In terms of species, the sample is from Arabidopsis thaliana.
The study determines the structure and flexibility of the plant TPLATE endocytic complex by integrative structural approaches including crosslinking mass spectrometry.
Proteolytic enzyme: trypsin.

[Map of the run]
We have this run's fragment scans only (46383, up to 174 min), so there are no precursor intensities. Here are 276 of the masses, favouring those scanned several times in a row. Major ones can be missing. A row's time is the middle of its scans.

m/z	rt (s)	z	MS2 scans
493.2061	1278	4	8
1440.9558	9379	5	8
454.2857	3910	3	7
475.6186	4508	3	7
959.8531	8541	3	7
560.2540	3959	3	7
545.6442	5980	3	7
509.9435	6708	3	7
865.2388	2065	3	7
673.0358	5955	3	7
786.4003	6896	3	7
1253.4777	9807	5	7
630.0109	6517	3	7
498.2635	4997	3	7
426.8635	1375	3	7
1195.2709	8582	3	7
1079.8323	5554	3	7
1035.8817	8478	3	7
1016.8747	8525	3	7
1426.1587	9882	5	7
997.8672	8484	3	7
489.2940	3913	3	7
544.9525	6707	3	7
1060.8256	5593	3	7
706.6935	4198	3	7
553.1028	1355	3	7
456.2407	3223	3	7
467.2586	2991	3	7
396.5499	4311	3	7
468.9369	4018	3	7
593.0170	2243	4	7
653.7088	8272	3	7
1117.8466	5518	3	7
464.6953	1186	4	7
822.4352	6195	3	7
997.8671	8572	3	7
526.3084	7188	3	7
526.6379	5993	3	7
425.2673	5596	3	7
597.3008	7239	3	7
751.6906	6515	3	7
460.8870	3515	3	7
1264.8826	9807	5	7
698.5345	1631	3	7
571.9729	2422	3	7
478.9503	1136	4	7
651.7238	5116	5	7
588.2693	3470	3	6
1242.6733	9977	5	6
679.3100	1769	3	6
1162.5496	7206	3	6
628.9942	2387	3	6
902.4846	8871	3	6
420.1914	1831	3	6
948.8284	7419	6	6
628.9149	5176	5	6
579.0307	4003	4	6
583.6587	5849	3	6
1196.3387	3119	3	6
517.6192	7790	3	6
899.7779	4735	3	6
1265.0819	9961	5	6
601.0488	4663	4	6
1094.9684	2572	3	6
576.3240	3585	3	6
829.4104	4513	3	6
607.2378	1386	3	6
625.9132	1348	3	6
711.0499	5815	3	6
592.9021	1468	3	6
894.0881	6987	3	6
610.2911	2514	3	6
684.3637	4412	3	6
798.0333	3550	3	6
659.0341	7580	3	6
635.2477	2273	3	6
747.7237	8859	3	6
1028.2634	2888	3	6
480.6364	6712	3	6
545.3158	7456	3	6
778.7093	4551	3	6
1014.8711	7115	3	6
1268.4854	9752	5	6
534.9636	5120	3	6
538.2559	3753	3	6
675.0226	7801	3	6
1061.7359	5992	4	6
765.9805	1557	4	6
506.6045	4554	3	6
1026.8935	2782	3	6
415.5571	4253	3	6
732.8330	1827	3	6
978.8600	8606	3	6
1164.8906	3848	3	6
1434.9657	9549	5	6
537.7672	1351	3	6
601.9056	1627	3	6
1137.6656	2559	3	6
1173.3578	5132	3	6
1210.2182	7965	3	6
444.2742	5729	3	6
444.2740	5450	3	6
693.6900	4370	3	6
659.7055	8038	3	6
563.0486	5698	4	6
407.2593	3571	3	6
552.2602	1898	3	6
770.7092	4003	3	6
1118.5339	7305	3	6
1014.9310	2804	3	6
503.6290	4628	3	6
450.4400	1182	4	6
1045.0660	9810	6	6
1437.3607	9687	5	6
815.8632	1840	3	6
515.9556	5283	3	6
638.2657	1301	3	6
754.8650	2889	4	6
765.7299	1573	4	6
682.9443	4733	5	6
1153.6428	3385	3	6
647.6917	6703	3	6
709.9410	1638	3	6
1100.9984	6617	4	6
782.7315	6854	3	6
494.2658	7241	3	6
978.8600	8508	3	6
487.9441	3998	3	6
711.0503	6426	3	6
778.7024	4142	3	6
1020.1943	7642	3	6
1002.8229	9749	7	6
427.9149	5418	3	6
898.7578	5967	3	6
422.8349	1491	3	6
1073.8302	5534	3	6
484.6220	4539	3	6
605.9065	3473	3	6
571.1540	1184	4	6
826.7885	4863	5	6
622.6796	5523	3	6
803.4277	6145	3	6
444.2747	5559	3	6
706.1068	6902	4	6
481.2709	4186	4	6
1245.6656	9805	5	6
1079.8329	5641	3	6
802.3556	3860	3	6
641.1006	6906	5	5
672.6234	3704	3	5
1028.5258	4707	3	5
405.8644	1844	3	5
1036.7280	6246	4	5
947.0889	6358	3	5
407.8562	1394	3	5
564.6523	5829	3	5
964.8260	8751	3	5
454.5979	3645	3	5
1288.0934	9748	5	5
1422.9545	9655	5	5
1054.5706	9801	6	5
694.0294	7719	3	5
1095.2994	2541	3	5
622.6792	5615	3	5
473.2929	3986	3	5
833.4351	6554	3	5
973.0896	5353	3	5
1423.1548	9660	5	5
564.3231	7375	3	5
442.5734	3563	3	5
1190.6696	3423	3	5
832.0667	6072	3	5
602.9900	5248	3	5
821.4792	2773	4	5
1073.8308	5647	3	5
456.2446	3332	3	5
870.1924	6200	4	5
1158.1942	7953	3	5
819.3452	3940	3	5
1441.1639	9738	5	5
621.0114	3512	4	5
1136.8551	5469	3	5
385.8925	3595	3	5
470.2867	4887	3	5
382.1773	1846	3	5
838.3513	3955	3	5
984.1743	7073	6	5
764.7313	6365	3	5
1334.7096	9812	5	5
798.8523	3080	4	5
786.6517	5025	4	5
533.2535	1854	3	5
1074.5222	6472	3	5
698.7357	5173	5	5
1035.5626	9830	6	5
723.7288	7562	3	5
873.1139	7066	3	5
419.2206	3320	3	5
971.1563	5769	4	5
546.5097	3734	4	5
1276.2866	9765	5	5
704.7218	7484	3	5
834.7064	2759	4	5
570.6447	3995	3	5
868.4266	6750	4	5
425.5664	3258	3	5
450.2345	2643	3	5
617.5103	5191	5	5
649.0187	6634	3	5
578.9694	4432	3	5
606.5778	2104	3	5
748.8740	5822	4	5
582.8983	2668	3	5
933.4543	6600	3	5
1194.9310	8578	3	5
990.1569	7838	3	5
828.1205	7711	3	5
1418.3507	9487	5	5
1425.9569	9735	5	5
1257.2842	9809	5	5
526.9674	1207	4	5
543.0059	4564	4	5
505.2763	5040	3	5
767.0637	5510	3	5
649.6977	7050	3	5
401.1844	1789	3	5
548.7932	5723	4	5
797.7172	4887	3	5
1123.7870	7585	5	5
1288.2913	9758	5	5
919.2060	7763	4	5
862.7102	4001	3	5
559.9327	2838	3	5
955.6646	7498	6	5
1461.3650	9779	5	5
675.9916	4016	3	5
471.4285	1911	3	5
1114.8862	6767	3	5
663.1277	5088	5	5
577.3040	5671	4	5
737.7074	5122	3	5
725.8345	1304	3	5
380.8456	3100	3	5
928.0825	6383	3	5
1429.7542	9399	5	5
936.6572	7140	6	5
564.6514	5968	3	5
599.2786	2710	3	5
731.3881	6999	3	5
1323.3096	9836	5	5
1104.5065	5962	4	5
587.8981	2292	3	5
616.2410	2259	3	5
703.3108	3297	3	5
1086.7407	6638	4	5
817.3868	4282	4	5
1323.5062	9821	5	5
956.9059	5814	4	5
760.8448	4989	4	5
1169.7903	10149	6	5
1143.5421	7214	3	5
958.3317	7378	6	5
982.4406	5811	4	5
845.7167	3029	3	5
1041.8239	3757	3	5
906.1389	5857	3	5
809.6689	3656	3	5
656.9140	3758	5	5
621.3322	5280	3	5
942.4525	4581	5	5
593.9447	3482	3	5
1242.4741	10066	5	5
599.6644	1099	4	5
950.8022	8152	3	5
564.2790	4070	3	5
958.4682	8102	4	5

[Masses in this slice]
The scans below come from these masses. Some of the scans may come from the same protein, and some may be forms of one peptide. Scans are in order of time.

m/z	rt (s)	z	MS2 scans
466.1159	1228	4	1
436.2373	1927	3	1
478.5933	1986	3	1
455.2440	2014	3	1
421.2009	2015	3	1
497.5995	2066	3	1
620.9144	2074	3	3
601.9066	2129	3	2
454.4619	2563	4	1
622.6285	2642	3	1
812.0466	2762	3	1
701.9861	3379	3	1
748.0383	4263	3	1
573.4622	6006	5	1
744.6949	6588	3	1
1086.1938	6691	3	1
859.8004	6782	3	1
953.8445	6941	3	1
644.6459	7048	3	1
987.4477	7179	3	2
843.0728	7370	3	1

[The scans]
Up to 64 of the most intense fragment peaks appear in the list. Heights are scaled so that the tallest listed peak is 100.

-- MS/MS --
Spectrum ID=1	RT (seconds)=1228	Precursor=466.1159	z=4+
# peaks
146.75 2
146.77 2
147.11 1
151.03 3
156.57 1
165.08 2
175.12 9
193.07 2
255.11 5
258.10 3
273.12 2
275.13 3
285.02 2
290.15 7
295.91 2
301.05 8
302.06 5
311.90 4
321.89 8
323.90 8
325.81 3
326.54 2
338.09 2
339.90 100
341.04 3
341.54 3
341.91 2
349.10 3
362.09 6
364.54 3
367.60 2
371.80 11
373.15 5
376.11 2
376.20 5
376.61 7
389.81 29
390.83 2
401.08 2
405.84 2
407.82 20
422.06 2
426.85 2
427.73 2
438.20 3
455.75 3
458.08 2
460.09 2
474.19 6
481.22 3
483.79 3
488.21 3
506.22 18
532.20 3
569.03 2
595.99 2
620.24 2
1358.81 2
Ion assignments: nothing assigned
Match: no reliable match

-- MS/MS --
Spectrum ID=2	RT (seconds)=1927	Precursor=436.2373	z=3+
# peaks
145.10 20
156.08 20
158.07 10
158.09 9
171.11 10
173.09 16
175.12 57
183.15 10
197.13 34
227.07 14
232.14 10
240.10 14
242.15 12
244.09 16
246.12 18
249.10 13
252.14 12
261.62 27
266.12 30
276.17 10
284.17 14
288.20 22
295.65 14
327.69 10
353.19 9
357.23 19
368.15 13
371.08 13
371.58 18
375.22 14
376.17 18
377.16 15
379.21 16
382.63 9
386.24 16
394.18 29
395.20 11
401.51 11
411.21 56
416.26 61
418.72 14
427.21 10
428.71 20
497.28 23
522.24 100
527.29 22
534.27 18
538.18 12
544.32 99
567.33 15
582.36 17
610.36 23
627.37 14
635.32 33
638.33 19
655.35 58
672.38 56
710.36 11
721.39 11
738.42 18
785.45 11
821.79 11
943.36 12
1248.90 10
Ion assignments:
- y1+, 175.12
- y2+, 288.20
- y3+, 416.26
- y4+, 544.32
- y5+, 672.38
- b2+, 266.12
- b3+, 394.18
- b4+, 522.24
- b4++, 261.62
- b5+, 635.32
- y1-NH3+, 158.09
- y4-NH3+, 527.29
- y5-NH3+, 655.35
- b2-NH3+, 249.10
- b3-H2O+, 376.17
- internal-QL, 242.15
Match: HQQQLQQQLR
Probability: 99%
Protein: hypothetical protein (AT9943_LOCUS23146, A0A7G2FJ62)

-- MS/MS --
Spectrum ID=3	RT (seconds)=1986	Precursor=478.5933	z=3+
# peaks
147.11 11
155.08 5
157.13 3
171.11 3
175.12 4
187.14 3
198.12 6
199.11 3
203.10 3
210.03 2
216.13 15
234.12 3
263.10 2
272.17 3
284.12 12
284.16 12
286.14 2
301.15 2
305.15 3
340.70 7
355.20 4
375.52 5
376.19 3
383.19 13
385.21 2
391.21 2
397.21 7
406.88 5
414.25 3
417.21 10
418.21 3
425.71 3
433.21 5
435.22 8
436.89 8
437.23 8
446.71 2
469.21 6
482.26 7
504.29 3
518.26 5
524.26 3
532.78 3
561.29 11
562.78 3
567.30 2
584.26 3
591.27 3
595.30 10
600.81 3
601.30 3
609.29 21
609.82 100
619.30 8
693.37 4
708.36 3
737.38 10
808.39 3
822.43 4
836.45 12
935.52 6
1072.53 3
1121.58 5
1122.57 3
Ion assignments:
- y1+, 147.11
- y3+, 397.21
- y3++, 199.11
- y5+, 609.29
- y6+, 737.38
- y7+, 836.45
- y8+, 935.52
- y9++, 532.78
- y10+, 1121.58
- y10++, 561.29
- y11++, 609.82
- y11+++, 406.88
- b2+, 216.13
- y5-H2O+, 591.27
- y9-NH3++, 524.26
- y11-H2O++, 600.81
- y11-NH3++, 601.30
- b2-H2O+, 198.12
- internal-PG, 155.08
- internal-PGE, 284.12
- internal-GEV, 286.14
- internal-PGEV, 383.19
- internal-GEVV, 385.21
- internal-PGEVV, 482.26
Match: SKPGEVVKPDSYK
Probability: 99%
Protein: Chaperone protein dnaJ 2 (ATJ2, P42825)

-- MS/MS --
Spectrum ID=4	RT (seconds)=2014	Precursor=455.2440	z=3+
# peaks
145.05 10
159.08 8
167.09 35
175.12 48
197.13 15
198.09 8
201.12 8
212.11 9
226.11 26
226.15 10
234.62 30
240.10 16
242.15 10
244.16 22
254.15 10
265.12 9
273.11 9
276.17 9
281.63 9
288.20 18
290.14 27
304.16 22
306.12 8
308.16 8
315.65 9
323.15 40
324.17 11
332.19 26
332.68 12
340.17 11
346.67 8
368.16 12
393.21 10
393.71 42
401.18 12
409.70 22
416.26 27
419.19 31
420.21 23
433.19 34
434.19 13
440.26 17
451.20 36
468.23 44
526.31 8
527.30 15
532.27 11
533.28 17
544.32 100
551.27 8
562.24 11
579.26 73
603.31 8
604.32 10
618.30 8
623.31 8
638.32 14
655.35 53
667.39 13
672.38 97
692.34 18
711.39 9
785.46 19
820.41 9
Ion assignments:
- y1+, 175.12
- y2+, 288.20
- y3+, 416.26
- y4+, 544.32
- y5+, 672.38
- y6+, 785.46
- b2+, 323.15
- b3+, 451.20
- b3++, 226.11
- b4+, 579.26
- b4++, 290.14
- b5+, 692.34
- b5++, 346.67
- b6+, 820.41
- y4-H2O+, 526.31
- y4-NH3+, 527.30
- y5-NH3+, 655.35
- b2-NH3+, 306.12
- b3-H2O+, 433.19
- b4-NH3+, 562.24
- b4-NH3++, 281.63
- a1+, 167.09
- a4+, 551.27
- internal-QL, 242.15
Match: (+57.02)-HQQQLQQQLR
Probability: 40%
Other possibilities: H(+57.02)QQQLQQQLR [35%]
These differ only in where the modification sits.
Protein: hypothetical protein (AT9943_LOCUS23146, A0A7G2FJ62), if the peptide is right

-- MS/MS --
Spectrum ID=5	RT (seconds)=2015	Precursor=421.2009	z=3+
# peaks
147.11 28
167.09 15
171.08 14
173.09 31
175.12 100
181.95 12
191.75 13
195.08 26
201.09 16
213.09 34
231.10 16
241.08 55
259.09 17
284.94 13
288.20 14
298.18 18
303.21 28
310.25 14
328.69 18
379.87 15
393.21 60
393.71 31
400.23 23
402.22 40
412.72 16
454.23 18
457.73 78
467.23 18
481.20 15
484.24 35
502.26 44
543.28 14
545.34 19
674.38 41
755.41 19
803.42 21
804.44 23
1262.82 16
Ion assignments:
- y1+, 175.12
- y2+, 303.21
- y4+, 545.34
- y5+, 674.38
- y6+, 803.42
- y6++, 402.22
- y8++, 502.26
- b2+, 259.09
- y5-H2O++, 328.69
- y6-H2O++, 393.21
- y7-H2O++, 457.73
- b2-H2O+, 241.08
- a2+, 231.10
- internal-EA-CO, 173.09
- internal-EA, 201.09
Match: EEAEEEELKR
Probability: 90%
Protein: RNApolymerase 14 kDa subunit (RPC14, A8MRK9)

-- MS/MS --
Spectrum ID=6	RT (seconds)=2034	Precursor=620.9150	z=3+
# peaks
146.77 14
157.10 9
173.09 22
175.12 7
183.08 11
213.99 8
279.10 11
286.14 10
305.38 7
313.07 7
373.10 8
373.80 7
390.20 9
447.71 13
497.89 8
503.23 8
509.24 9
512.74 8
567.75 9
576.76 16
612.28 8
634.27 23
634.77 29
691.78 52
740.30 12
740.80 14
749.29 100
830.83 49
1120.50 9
Ion assignments:
- y1+, 175.12
- y7++, 390.20
- y8++, 447.71
- y10++, 576.76
- y11++, 634.27
- y12++, 691.78
- y13++, 749.29
- y14++, 830.83
- y9-H2O++, 503.23
- y10-H2O++, 567.75
- y13-H2O++, 740.30
- b2-H2O+, 183.08
- a2+, 173.09
- internal-YD, 279.10
- y11++ iso1, 634.77
- y13-H2O++ iso1, 740.80
Match: EAYDDDEEDH(+57.02)PGGAQR
Probability: 65%
Protein: Chaperone protein dnaJ 2 (ATJ2, P42825), if the peptide is right

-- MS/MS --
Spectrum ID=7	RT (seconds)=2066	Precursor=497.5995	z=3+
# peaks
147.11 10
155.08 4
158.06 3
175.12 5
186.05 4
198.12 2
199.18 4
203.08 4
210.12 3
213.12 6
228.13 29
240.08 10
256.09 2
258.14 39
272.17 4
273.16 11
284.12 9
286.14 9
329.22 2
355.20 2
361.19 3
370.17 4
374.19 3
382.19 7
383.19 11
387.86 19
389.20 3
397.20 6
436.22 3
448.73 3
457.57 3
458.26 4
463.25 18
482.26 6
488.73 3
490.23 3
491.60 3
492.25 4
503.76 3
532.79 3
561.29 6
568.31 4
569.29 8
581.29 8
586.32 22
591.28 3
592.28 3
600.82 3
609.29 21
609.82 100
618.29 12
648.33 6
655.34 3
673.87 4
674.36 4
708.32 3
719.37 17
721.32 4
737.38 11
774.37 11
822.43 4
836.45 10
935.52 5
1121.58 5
Compared with scan 3, the neutral mass is about 57.02 Da heavier. The peaks in common include scan 3's y5+, y6+, y7+, y8+, y9++, y10+, y10++ and y11++. Moved by the same mass: that scan's b2+ to 273.16.
Ion assignments:
- y1+, 147.11
- y3+, 397.20
- y5+, 609.29
- y6+, 737.38
- y7+, 836.45
- y8+, 935.52
- y9++, 532.79
- y10+, 1121.58
- y10++, 561.29
- y11++, 609.82
- y12++, 673.87
- b2+, 273.16
- b6+, 655.34
- y5-H2O+, 591.28
- y6-H2O+, 719.37
- y11-H2O++, 600.82
- prec-H2O+++, 491.60
- internal-PGE, 284.12
- internal-GEV, 286.14
- internal-PGEV, 383.19
- internal-PGEVV, 482.26
Match: (+57.02)-SKPGEVVKPDSYK
Probability: 80%
Other possibilities: SK(+57.02)PGEVVKPDSYK [5%]
These differ only in where the modification sits.
Protein: Chaperone protein dnaJ 2 (ATJ2, P42825)

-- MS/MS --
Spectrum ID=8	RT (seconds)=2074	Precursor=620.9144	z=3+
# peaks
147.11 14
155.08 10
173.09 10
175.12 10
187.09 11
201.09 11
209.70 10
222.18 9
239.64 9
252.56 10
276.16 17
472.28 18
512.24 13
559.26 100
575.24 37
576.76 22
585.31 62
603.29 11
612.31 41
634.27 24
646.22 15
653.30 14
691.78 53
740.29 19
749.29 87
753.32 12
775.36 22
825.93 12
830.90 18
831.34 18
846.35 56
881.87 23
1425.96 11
Ion assignments:
- y1+, 175.12
- y6+, 585.31
- y10++, 576.76
- y11++, 634.27
- y12++, 691.78
- y13++, 749.29
- b2+, 201.09
- y13-H2O++, 740.29
- a2+, 173.09
Match: EAYDDDEEDH(+57.02)PGGAQR
Probability: 50%
Other possibilities: EAYDDDEE(+57.02)DHPGGAQR [10%]; EAYDDDEED(+57.02)HPGGAQR [5%]
These differ only in where the modification sits.
Protein: Chaperone protein dnaJ 2 (ATJ2, P42825), if the peptide is right

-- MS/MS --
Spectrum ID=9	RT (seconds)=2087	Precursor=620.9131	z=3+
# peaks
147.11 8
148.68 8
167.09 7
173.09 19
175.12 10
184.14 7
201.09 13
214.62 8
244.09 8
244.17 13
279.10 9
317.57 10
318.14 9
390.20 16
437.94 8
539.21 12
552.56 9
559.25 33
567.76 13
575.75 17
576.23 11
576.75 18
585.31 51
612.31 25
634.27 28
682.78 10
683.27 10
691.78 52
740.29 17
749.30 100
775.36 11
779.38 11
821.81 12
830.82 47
Ion assignments:
- y1+, 175.12
- y6+, 585.31
- y7+, 779.38
- y7++, 390.20
- y10++, 576.75
- y11++, 634.27
- y12++, 691.78
- y13++, 749.30
- y14++, 830.82
- b2+, 201.09
- y10-H2O++, 567.76
- y12-H2O++, 682.78
- y12-NH3++, 683.27
- y13-H2O++, 740.29
- y14-H2O++, 821.81
- a2+, 173.09
- internal-YD, 279.10
Match: EAYDDDEEDH(+57.02)PGGAQR
Probability: 85%
Protein: Chaperone protein dnaJ 2 (ATJ2, P42825)

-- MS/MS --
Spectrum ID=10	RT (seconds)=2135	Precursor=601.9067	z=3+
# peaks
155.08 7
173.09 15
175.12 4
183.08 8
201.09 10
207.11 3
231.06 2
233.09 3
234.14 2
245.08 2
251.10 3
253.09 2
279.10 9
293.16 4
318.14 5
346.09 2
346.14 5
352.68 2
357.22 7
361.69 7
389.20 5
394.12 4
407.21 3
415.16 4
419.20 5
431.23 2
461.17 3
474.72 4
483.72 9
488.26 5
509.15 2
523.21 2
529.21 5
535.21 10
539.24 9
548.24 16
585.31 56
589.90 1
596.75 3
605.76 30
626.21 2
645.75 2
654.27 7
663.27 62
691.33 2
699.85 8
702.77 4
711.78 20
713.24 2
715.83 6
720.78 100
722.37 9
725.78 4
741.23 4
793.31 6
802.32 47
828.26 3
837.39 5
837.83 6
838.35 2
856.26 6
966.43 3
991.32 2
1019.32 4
Against scan 9, this peptide measures about 57.02 Da lighter. Shared peaks include scan 9's b2+, y1+ and y6+. Moved by the same mass, divided by the ion's charge: scan 9's y7+ to 722.37, y7++ to 361.69, y10++ to 548.24, y11++ to 605.76, y12++ to 663.27.
Ion assignments:
- y1+, 175.12
- y4+, 431.23
- y5+, 488.26
- y6+, 585.31
- y6++, 293.16
- y7+, 722.37
- y7++, 361.69
- y8+, 837.39
- y8++, 419.20
- y9+, 966.43
- y9++, 483.72
- y10++, 548.24
- y11++, 605.76
- y12++, 663.27
- y13++, 720.78
- y14++, 802.32
- y14+++, 535.21
- y15++, 837.83
- b2+, 201.09
- y9-H2O++, 474.72
- y10-H2O++, 539.24
- y11-H2O++, 596.75
- y12-H2O++, 654.27
- y13-H2O++, 711.78
- y14-H2O++, 793.31
- b2-H2O+, 183.08
- b3-H2O+, 346.14
- b4-H2O+, 461.17
- a2+, 173.09
- internal-PG, 155.08
- internal-DD, 231.06
- internal-DE, 245.08
- internal-YD-CO, 251.10
- internal-DH, 253.09
- internal-YD, 279.10
- internal-DDD, 346.09
- internal-YDD, 394.12
- internal-YDDD, 509.15
Match: EAYDDDEEDHPGGAQR
Probability: 99%
Protein: Chaperone protein dnaJ 2 (ATJ2, P42825)

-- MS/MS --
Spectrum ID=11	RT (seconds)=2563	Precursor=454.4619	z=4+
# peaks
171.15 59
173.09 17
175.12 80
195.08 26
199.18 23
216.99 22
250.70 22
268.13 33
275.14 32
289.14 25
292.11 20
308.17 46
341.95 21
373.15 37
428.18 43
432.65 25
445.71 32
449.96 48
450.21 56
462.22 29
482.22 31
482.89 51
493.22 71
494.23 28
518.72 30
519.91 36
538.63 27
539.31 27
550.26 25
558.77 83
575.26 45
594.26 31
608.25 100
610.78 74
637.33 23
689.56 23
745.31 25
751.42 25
Ion assignments:
- y1+, 175.12
- y4+, 493.22
- y5+, 608.25
- y6+, 745.31
- y6++, 373.15
- y8++, 518.72
- y9++, 575.26
- y10++, 610.78
- y12+++, 482.22
- y13+++, 519.91
- b13+++, 494.23
- y7-H2O++, 428.18
- b5-H2O++, 289.14
- prec-H2O++++, 449.96
- prec-NH3++++, 450.21
Match: QELSHALYQHDSAC(+57.02)R
Probability: 99%
Protein: Pre-mRNA-processing factor 19 homolog 2 (PRP19B, O22785)

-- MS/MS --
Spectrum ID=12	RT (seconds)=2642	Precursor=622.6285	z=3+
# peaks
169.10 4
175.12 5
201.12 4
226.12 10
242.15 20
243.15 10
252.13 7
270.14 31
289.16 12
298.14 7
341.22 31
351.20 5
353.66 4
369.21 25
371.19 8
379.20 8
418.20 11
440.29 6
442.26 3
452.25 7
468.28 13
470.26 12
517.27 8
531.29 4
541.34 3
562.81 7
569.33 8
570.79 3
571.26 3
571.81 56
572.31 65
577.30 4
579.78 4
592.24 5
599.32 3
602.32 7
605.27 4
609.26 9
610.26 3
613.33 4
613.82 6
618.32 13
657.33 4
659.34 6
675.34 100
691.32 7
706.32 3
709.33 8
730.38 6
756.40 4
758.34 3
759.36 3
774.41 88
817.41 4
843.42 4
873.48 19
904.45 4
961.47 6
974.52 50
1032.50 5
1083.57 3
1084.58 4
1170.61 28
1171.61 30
Ion assignments:
- y1+, 175.12
- y2+, 289.16
- y3+, 418.20
- y4+, 531.29
- y5+, 602.32
- y6+, 730.38
- y7+, 817.41
- y8+, 904.45
- y9+, 961.47
- y10+, 1032.50
- b5+, 609.26
- b6+, 706.32
- b6++, 353.66
- b5-NH3+, 592.24
Match: QHEDVPQAGSSQALENR
Probability: 90%
Protein: Probable WRKY transcription factor 47 (WRKY47, Q9ZSI7)

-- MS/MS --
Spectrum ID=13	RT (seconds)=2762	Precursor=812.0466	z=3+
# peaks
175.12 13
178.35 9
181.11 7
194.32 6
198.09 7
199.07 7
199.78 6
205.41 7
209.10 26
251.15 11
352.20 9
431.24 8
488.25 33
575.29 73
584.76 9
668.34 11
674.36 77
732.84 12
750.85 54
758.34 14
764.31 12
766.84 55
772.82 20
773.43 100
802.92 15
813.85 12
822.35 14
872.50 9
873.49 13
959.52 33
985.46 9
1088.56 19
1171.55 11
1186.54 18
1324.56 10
Ion assignments:
- y1+, 175.12
- y3+, 431.24
- y4+, 488.25
- y5+, 575.29
- y6+, 674.36
- y7+, 773.43
- y8+, 872.50
- y9+, 959.52
- y10+, 1088.56
- b2+, 251.15
- b3+, 352.20
- b7+, 668.34
- b10+, 985.46
- b12+, 1186.54
- b12-H2O++, 584.76
- b15-H2O++, 772.82
- b16-H2O++, 822.35
Match: IHTASGTTTDNSC(+57.02)ESVVVSGQQR
Probability: 99%
Protein: Homeobox-leucine zipper protein ATHB-9 (ATHB-9, O04292)

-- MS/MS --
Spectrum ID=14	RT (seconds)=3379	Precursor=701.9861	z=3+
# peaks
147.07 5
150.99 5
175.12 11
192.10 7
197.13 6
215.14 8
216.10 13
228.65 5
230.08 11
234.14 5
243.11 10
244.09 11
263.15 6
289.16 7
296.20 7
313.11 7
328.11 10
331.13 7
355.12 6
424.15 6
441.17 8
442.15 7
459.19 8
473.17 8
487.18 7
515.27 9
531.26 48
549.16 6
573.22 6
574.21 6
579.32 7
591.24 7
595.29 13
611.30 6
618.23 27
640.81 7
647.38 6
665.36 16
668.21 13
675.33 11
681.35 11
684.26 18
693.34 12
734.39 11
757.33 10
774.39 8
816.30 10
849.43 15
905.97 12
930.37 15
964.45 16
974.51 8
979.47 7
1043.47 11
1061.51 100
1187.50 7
Ion assignments:
- y2+, 234.14
- y7+, 647.38
- y9+, 849.43
- y10+, 964.45
- y11+, 1061.51
- y11++, 531.26
- b2+, 230.08
- b4+, 473.17
- b7+, 816.30
- b8+, 930.37
- internal-DQS-H2O, 313.11
- internal-PDD, 328.11
- internal-DQS, 331.13
- internal-DQSQ, 459.19
Match: NDDQSQQNLPDDSASIAASK
Probability: 90%
Protein: Similarity to transcription regulator (Q9FK48)

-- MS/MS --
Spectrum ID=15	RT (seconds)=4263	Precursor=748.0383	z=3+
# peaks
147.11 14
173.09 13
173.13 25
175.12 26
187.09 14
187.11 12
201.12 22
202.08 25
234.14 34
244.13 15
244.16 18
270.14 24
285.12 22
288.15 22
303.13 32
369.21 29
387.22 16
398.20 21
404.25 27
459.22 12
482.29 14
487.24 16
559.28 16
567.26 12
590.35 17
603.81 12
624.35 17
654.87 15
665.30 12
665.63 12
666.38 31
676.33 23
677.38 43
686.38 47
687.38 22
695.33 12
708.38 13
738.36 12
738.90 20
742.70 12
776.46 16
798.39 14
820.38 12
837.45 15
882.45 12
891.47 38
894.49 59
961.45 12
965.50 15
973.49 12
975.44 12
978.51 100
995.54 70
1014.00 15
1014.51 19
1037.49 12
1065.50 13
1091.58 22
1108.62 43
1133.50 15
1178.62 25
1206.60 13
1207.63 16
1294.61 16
Ion assignments:
- y1+, 147.11
- y2+, 234.14
- y4+, 404.25
- y6+, 590.35
- y7+, 677.38
- y8+, 776.46
- y9+, 891.47
- y10+, 978.51
- y11+, 1091.58
- y12+, 1178.62
- b2+, 202.08
- b3+, 303.13
- y4-NH3+, 387.22
- b3-H2O+, 285.12
- b4-H2O+, 398.20
- b11-H2O+, 975.44
- b13-H2O+, 1133.50
- internal-SIS-H2O, 270.14
- internal-SIS, 288.15
Match: SNTIAASSSSSASISDVSSVAVSK
Probability: 99%
Protein: hypothetical protein (AT9943_LOCUS23146, A0A7G2FJ62)

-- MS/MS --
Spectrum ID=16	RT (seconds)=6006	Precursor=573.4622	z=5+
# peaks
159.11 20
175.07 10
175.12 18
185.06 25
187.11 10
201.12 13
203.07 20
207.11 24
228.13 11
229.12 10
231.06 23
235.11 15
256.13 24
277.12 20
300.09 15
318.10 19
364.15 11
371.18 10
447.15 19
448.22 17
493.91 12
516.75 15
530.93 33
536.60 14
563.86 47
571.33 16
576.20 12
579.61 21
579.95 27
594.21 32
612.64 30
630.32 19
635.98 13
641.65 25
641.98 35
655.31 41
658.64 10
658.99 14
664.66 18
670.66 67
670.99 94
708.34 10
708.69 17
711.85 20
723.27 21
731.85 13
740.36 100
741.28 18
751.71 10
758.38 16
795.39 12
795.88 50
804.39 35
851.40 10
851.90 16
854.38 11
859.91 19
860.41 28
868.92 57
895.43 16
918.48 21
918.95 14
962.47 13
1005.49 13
Ion assignments:
- y1+, 175.12
- y6+, 630.32
- y7+, 758.38
- y8+, 895.43
- y8++, 448.22
- y9++, 516.75
- y11++, 655.31
- y12++, 711.85
- y13++, 740.36
- y13+++, 493.91
- y14++, 804.39
- y14+++, 536.60
- y15++, 868.92
- y15+++, 579.61
- y16+++, 612.64
- y17+++, 641.65
- y18++, 1005.49
- y18+++, 670.66
- y19+++, 708.34
- b2+, 231.06
- b3+, 318.10
- b5+, 594.21
- b6+, 741.28
- b7+, 854.38
- y7-NH3++, 371.18
- y13-NH3++, 731.85
- y14-NH3++, 795.88
- y15-H2O++, 859.91
- y15-NH3++, 860.41
- b3-H2O+, 300.09
- b4-H2O+, 447.15
- b5-H2O+, 576.20
- b6-H2O+, 723.27
- a2+, 203.07
- internal-SV-CO, 159.11
- internal-SS, 175.07
- internal-SV, 187.11
- internal-LS, 201.12
- internal-SF-CO, 207.11
- internal-VE, 229.12
- internal-SF, 235.11
- internal-FE, 277.12
- y15+++ iso1, 579.95
- y17+++ iso1, 641.98
- y18+++ iso1, 670.99
Match: DDSFEFLSSVEQGLYNHHQGGGFHR
Probability: 99%
Protein: Transcription factor bHLH80 (BHLH80, Q9C8P8)

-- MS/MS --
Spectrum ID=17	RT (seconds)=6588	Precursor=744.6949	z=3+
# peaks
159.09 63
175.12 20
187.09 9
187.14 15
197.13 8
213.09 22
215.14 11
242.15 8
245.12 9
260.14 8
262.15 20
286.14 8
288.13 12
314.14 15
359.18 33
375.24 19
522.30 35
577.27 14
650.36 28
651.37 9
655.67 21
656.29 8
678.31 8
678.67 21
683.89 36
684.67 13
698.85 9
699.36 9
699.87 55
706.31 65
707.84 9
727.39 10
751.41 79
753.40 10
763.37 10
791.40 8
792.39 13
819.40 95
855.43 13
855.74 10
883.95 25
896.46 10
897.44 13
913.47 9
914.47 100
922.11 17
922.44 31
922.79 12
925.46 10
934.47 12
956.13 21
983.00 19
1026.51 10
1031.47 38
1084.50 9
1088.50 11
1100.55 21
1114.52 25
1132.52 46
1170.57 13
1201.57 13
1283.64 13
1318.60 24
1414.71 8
Ion assignments:
- y1+, 175.12
- y2+, 262.15
- y3+, 375.24
- y4+, 522.30
- y5+, 650.36
- y6+, 751.41
- y7+, 914.47
- y8+, 1100.55
- b4+, 577.27
- b5+, 706.31
- b6+, 819.40
- b8+, 1031.47
- b9+, 1132.52
- b10+, 1318.60
- y2-NH3+, 245.12
- y7-H2O+, 896.46
- y7-NH3+, 897.44
- b9-H2O+, 1114.52
- a6+, 791.40
- internal-PD, 213.09
- internal-TW-CO, 260.14
- internal-TW, 288.13
- internal-PDT, 314.14
- W immonium, 159.09
Match: SRFE(+57.02)ELPDTWYTQFISR
Probability: 35%
Other possibilities: (+57.02)-SRFEELPDTWYTQFISR [25%]
These differ only in where the modification sits.
Protein: hypothetical protein (AT9943_LOCUS23146, A0A7G2FJ62), if the peptide is right

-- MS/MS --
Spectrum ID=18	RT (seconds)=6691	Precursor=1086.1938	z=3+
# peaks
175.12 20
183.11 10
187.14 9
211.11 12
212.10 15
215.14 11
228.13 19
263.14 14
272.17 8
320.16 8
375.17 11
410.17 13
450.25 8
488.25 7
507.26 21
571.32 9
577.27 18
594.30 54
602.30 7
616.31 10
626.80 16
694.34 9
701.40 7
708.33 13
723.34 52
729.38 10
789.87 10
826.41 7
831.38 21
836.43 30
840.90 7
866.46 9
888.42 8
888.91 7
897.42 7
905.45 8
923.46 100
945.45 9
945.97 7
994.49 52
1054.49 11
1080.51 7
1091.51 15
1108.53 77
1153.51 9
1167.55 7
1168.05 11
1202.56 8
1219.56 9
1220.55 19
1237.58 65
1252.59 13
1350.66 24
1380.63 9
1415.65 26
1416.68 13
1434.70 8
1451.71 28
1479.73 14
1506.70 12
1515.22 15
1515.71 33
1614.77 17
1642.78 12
Ion assignments:
- y1+, 175.12
- y3+, 450.25
- y4+, 507.26
- y5+, 594.30
- y6+, 723.34
- y7+, 836.43
- y8+, 923.46
- y9+, 994.49
- y10+, 1108.53
- y11+, 1237.58
- y12+, 1350.66
- y13+, 1451.71
- y14+, 1614.77
- y26++, 1515.22
- b2+, 228.13
- b5+, 602.30
- b13+, 1479.73
- b14+, 1642.78
- b20++, 1167.55
- y5-NH3+, 577.27
- y8-H2O+, 905.45
- y10-NH3+, 1091.51
- y11-H2O+, 1219.56
- y11-NH3+, 1220.55
- y13-NH3+, 1434.70
- y26-NH3++, 1506.70
- b2-NH3+, 211.11
- b7-NH3+, 826.41
- b16-NH3++, 945.45
- b21-NH3++, 1202.56
- prec-NH3+++, 1080.51
- internal-TL-CO, 187.14
- internal-NP, 212.10
- internal-TL, 215.14
- internal-VY, 263.14
- internal-PNY, 375.17
- internal-PNYL, 488.25
- internal-PNYLQ, 616.31
- b20++ iso1, 1168.05
- y26++ iso1, 1515.71
Match: LNPNYLQLHGDDVYYTLENASLESGFQR
Probability: 99%
Protein: hypothetical protein (AT9943_LOCUS23146, A0A7G2FJ62)

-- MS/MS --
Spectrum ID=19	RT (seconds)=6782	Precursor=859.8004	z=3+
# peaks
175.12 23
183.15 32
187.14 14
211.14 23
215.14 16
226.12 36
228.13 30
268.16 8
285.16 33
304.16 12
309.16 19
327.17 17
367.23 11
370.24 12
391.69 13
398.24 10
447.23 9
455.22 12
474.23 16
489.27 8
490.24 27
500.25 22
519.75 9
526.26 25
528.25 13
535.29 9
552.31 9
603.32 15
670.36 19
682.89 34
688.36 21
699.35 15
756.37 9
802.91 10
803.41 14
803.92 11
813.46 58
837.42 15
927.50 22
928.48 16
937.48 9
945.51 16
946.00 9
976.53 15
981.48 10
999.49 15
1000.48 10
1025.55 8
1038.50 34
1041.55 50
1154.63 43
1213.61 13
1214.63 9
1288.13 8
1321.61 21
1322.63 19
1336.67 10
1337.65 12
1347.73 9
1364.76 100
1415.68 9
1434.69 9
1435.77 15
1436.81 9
Ion assignments:
- y1+, 175.12
- y2+, 304.16
- y3+, 490.24
- y4+, 603.32
- y6+, 813.46
- y7+, 927.50
- y8+, 1041.55
- y9+, 1154.63
- y11+, 1364.76
- y11++, 682.89
- y16++, 945.51
- b2+, 215.14
- b6+, 688.36
- b11+, 1213.61
- y11-NH3+, 1347.73
- b6-H2O+, 670.36
- a2+, 187.14
- internal-PI-CO, 183.15
- internal-PI, 211.14
- internal-PQ, 226.12
- internal-IN, 228.13
- internal-TPQ-H2O, 309.16
- internal-TPQ, 327.17
- internal-PQTQ, 455.22
- internal-PQTF, 474.23
- internal-PQTQA, 526.26
- internal-PIINN, 552.31
- internal-PQTFPQ, 699.35
Match: ITPQTFPQTQAPIINNPLLWER
Probability: 99%
Protein: Similarity to transcription regulator (Q9FK48)

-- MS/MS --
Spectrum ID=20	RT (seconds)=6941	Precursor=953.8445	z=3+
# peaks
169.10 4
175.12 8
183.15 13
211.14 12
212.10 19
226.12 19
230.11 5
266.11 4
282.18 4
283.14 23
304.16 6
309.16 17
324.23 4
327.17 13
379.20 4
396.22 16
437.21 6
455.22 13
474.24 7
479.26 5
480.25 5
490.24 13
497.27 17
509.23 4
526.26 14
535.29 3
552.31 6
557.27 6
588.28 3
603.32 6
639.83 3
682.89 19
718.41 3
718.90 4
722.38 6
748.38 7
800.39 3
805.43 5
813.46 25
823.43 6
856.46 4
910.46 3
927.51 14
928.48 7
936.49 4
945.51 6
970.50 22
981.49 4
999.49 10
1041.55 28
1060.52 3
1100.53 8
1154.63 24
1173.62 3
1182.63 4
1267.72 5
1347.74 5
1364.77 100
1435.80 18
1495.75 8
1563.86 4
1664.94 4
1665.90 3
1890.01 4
Relative to scan 19, the neutral mass is about 282.13 Da heavier. Shared peaks include scan 19's y4+, y6+, y7+, y8+, y9+, y11+, y11++ and y16++. Shifted by that mass: that scan's b2+ to 497.27 (b5+ here), b6+ to 970.50 (b9+ here), b11+ to 1495.75 (b14+ here).
Ion assignments:
- y1+, 175.12
- y2+, 304.16
- y3+, 490.24
- y4+, 603.32
- y6+, 813.46
- y7+, 927.51
- y8+, 1041.55
- y9+, 1154.63
- y10+, 1267.72
- y11+, 1364.77
- y11++, 682.89
- y12+, 1435.80
- y12++, 718.41
- y13+, 1563.86
- y16+, 1890.01
- y16++, 945.51
- b2+, 212.10
- b3+, 283.14
- b4+, 396.22
- b5+, 497.27
- b7+, 722.38
- b8+, 823.43
- b9+, 970.50
- b14+, 1495.75
- y11-NH3+, 1347.74
- y20-NH3++, 1173.62
- b3-NH3+, 266.11
- b4-NH3+, 379.20
- b5-H2O+, 479.26
- b5-NH3+, 480.25
- b8-H2O+, 805.43
- internal-PA, 169.10
- internal-PI-CO, 183.15
- internal-PI, 211.14
- internal-PQ, 226.12
- internal-QT, 230.11
- internal-PAI, 282.18
- internal-TPQ-H2O, 309.16
- internal-PII, 324.23
- internal-TPQ, 327.17
- internal-PQTQ, 455.22
- internal-PQTF, 474.24
- internal-PQTQA, 526.26
- internal-PIINN, 552.31
Match: NPAITPQTFPQTQAPIINNPLLWER
Probability: 99%
Protein: Similarity to transcription regulator (Q9FK48)

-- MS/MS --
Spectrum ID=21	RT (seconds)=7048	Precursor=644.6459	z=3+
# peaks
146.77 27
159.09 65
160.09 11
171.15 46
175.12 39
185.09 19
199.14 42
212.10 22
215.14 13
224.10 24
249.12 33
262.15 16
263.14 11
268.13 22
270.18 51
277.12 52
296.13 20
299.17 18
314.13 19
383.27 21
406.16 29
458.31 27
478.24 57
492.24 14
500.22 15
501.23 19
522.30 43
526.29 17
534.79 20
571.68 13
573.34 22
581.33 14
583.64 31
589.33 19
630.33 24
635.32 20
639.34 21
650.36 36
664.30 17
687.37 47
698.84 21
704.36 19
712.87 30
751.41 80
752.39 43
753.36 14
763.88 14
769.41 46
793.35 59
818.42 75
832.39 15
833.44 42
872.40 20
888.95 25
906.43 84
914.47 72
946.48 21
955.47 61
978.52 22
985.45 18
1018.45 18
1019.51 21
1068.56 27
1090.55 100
Ion assignments:
- y1+, 175.12
- y2+, 262.15
- y4+, 522.30
- y5+, 650.36
- y6+, 751.41
- y7+, 914.47
- y12++, 763.88
- b2+, 277.12
- b3+, 406.16
- b8+, 1018.45
- b4-H2O+, 501.23
- a2+, 249.12
- internal-PDT-H2O, 296.13
- internal-PDT, 314.13
- W immonium, 159.09
Match: FEELPDTWYTQFISR
Probability: 99%
Protein: hypothetical protein (AT9943_LOCUS23146, A0A7G2FJ62)

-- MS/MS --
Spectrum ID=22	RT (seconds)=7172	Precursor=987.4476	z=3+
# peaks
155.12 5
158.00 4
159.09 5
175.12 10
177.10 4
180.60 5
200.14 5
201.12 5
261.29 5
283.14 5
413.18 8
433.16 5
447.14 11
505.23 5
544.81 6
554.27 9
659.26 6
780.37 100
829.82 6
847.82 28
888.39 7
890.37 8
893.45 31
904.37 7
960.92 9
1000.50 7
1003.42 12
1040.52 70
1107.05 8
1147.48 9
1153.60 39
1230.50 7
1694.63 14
Ion assignments:
- y1+, 175.12
- y4+, 554.27
- y6+, 780.37
- y7+, 893.45
- y8+, 1040.52
- y9+, 1153.60
- b4+, 413.18
- b9+, 888.39
- b10+, 1003.42
- b12+, 1147.48
- b17+, 1694.63
- b17++, 847.82
- b18++, 904.37
- b19++, 960.92
- b13-H2O+, 1230.50
- b14-H2O++, 659.26
- internal-TSED, 433.16
- internal-SEDD, 447.14
Match: SSTHPSSGFDGSTSEDDILFLPETMFR
Probability: 90%
Protein: hypothetical protein (AT9943_LOCUS23146, A0A7G2FJ62)

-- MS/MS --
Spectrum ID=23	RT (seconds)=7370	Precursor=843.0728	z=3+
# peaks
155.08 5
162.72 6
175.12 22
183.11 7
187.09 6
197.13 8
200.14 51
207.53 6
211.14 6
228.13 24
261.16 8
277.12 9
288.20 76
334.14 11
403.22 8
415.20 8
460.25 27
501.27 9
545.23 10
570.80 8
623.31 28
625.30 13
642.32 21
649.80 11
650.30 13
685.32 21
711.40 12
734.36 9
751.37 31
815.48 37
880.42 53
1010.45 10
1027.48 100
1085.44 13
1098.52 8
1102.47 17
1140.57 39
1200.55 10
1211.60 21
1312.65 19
Ion assignments:
- y1+, 175.12
- y2+, 288.20
- y4+, 460.25
- y5+, 623.31
- y6+, 751.37
- y7+, 880.42
- y8+, 1027.48
- y9+, 1140.57
- y10+, 1211.60
- y11+, 1312.65
- b2+, 228.13
- b6+, 642.32
- b10+, 1102.47
- y8-NH3+, 1010.45
- b6-NH3+, 625.30
- b10-NH3+, 1085.44
- a2+, 200.14
- internal-LF, 261.16
- internal-FE, 277.12
- internal-NSNV, 415.20
Match: NINSNVEDSELTALFEQYGDIR
Probability: 99%
Protein: Protein MEI2-like 5 (ML5, Q8VWF5)

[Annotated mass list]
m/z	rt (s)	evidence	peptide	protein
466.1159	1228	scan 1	unknown	-
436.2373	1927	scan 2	HQQQLQQQLR	hypothetical protein (A0A7G2FJ62)
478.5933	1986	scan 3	SKPGEVVKPDSYK	ATJ2
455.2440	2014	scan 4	(+57.02)-HQQQLQQQLR (only a guess)	hypothetical protein (A0A7G2FJ62), if the peptide is right
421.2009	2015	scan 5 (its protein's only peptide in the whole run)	EEAEEEELKR	RPC14 (rests on one peptide)
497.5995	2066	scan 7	(+57.02)-SKPGEVVKPDSYK (site uncertain)	ATJ2
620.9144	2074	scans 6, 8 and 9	EAYDDDEEDH(+57.02)PGGAQR	ATJ2
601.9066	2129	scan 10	EAYDDDEEDHPGGAQR	ATJ2
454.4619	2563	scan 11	QELSHALYQHDSAC(+57.02)R	PRP19B
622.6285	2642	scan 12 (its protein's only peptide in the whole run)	QHEDVPQAGSSQALENR	WRKY47 (rests on one peptide)
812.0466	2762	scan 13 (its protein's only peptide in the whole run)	IHTASGTTTDNSC(+57.02)ESVVVSGQQR	ATHB-9 (rests on one peptide)
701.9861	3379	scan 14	NDDQSQQNLPDDSASIAASK	Similarity to transcription regulator (Q9FK48)
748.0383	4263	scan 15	SNTIAASSSSSASISDVSSVAVSK	hypothetical protein (A0A7G2FJ62)
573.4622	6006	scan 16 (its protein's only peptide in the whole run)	DDSFEFLSSVEQGLYNHHQGGGFHR	BHLH80 (rests on one peptide)
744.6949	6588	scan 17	SRFE(+57.02)ELPDTWYTQFISR (only a guess)	hypothetical protein (A0A7G2FJ62), if the peptide is right
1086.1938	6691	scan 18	LNPNYLQLHGDDVYYTLENASLESGFQR	hypothetical protein (A0A7G2FJ62)
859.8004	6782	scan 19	ITPQTFPQTQAPIINNPLLWER	Similarity to transcription regulator (Q9FK48)
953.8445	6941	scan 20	NPAITPQTFPQTQAPIINNPLLWER	Similarity to transcription regulator (Q9FK48)
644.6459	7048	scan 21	FEELPDTWYTQFISR	hypothetical protein (A0A7G2FJ62)
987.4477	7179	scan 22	SSTHPSSGFDGSTSEDDILFLPETMFR	hypothetical protein (A0A7G2FJ62)
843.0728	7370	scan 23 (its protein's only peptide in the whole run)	NINSNVEDSELTALFEQYGDIR	ML5 (rests on one peptide)

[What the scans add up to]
- Scans 2, 15, 18, 21 and 22: 5 peptides of hypothetical protein (AT9943_LOCUS23146, A0A7G2FJ62). These scans cover residues 82-133, 172-186, 237-263 and 532-541 of its 614 residues. Scans 4 and 17 may belong here too.
- Scans 3, 7, 9 and 10: 2 peptides of Chaperone protein dnaJ 2 (ATJ2, P42825). These scans cover residues 304-316 and 398-413 of its 419 residues. Scans 6 and 8 may belong here too.
- Scans 14, 19 and 20: 3 peptides of Similarity to transcription regulator (Q9FK48). These scans cover residues 624-643 and 763-787 of its 889 residues.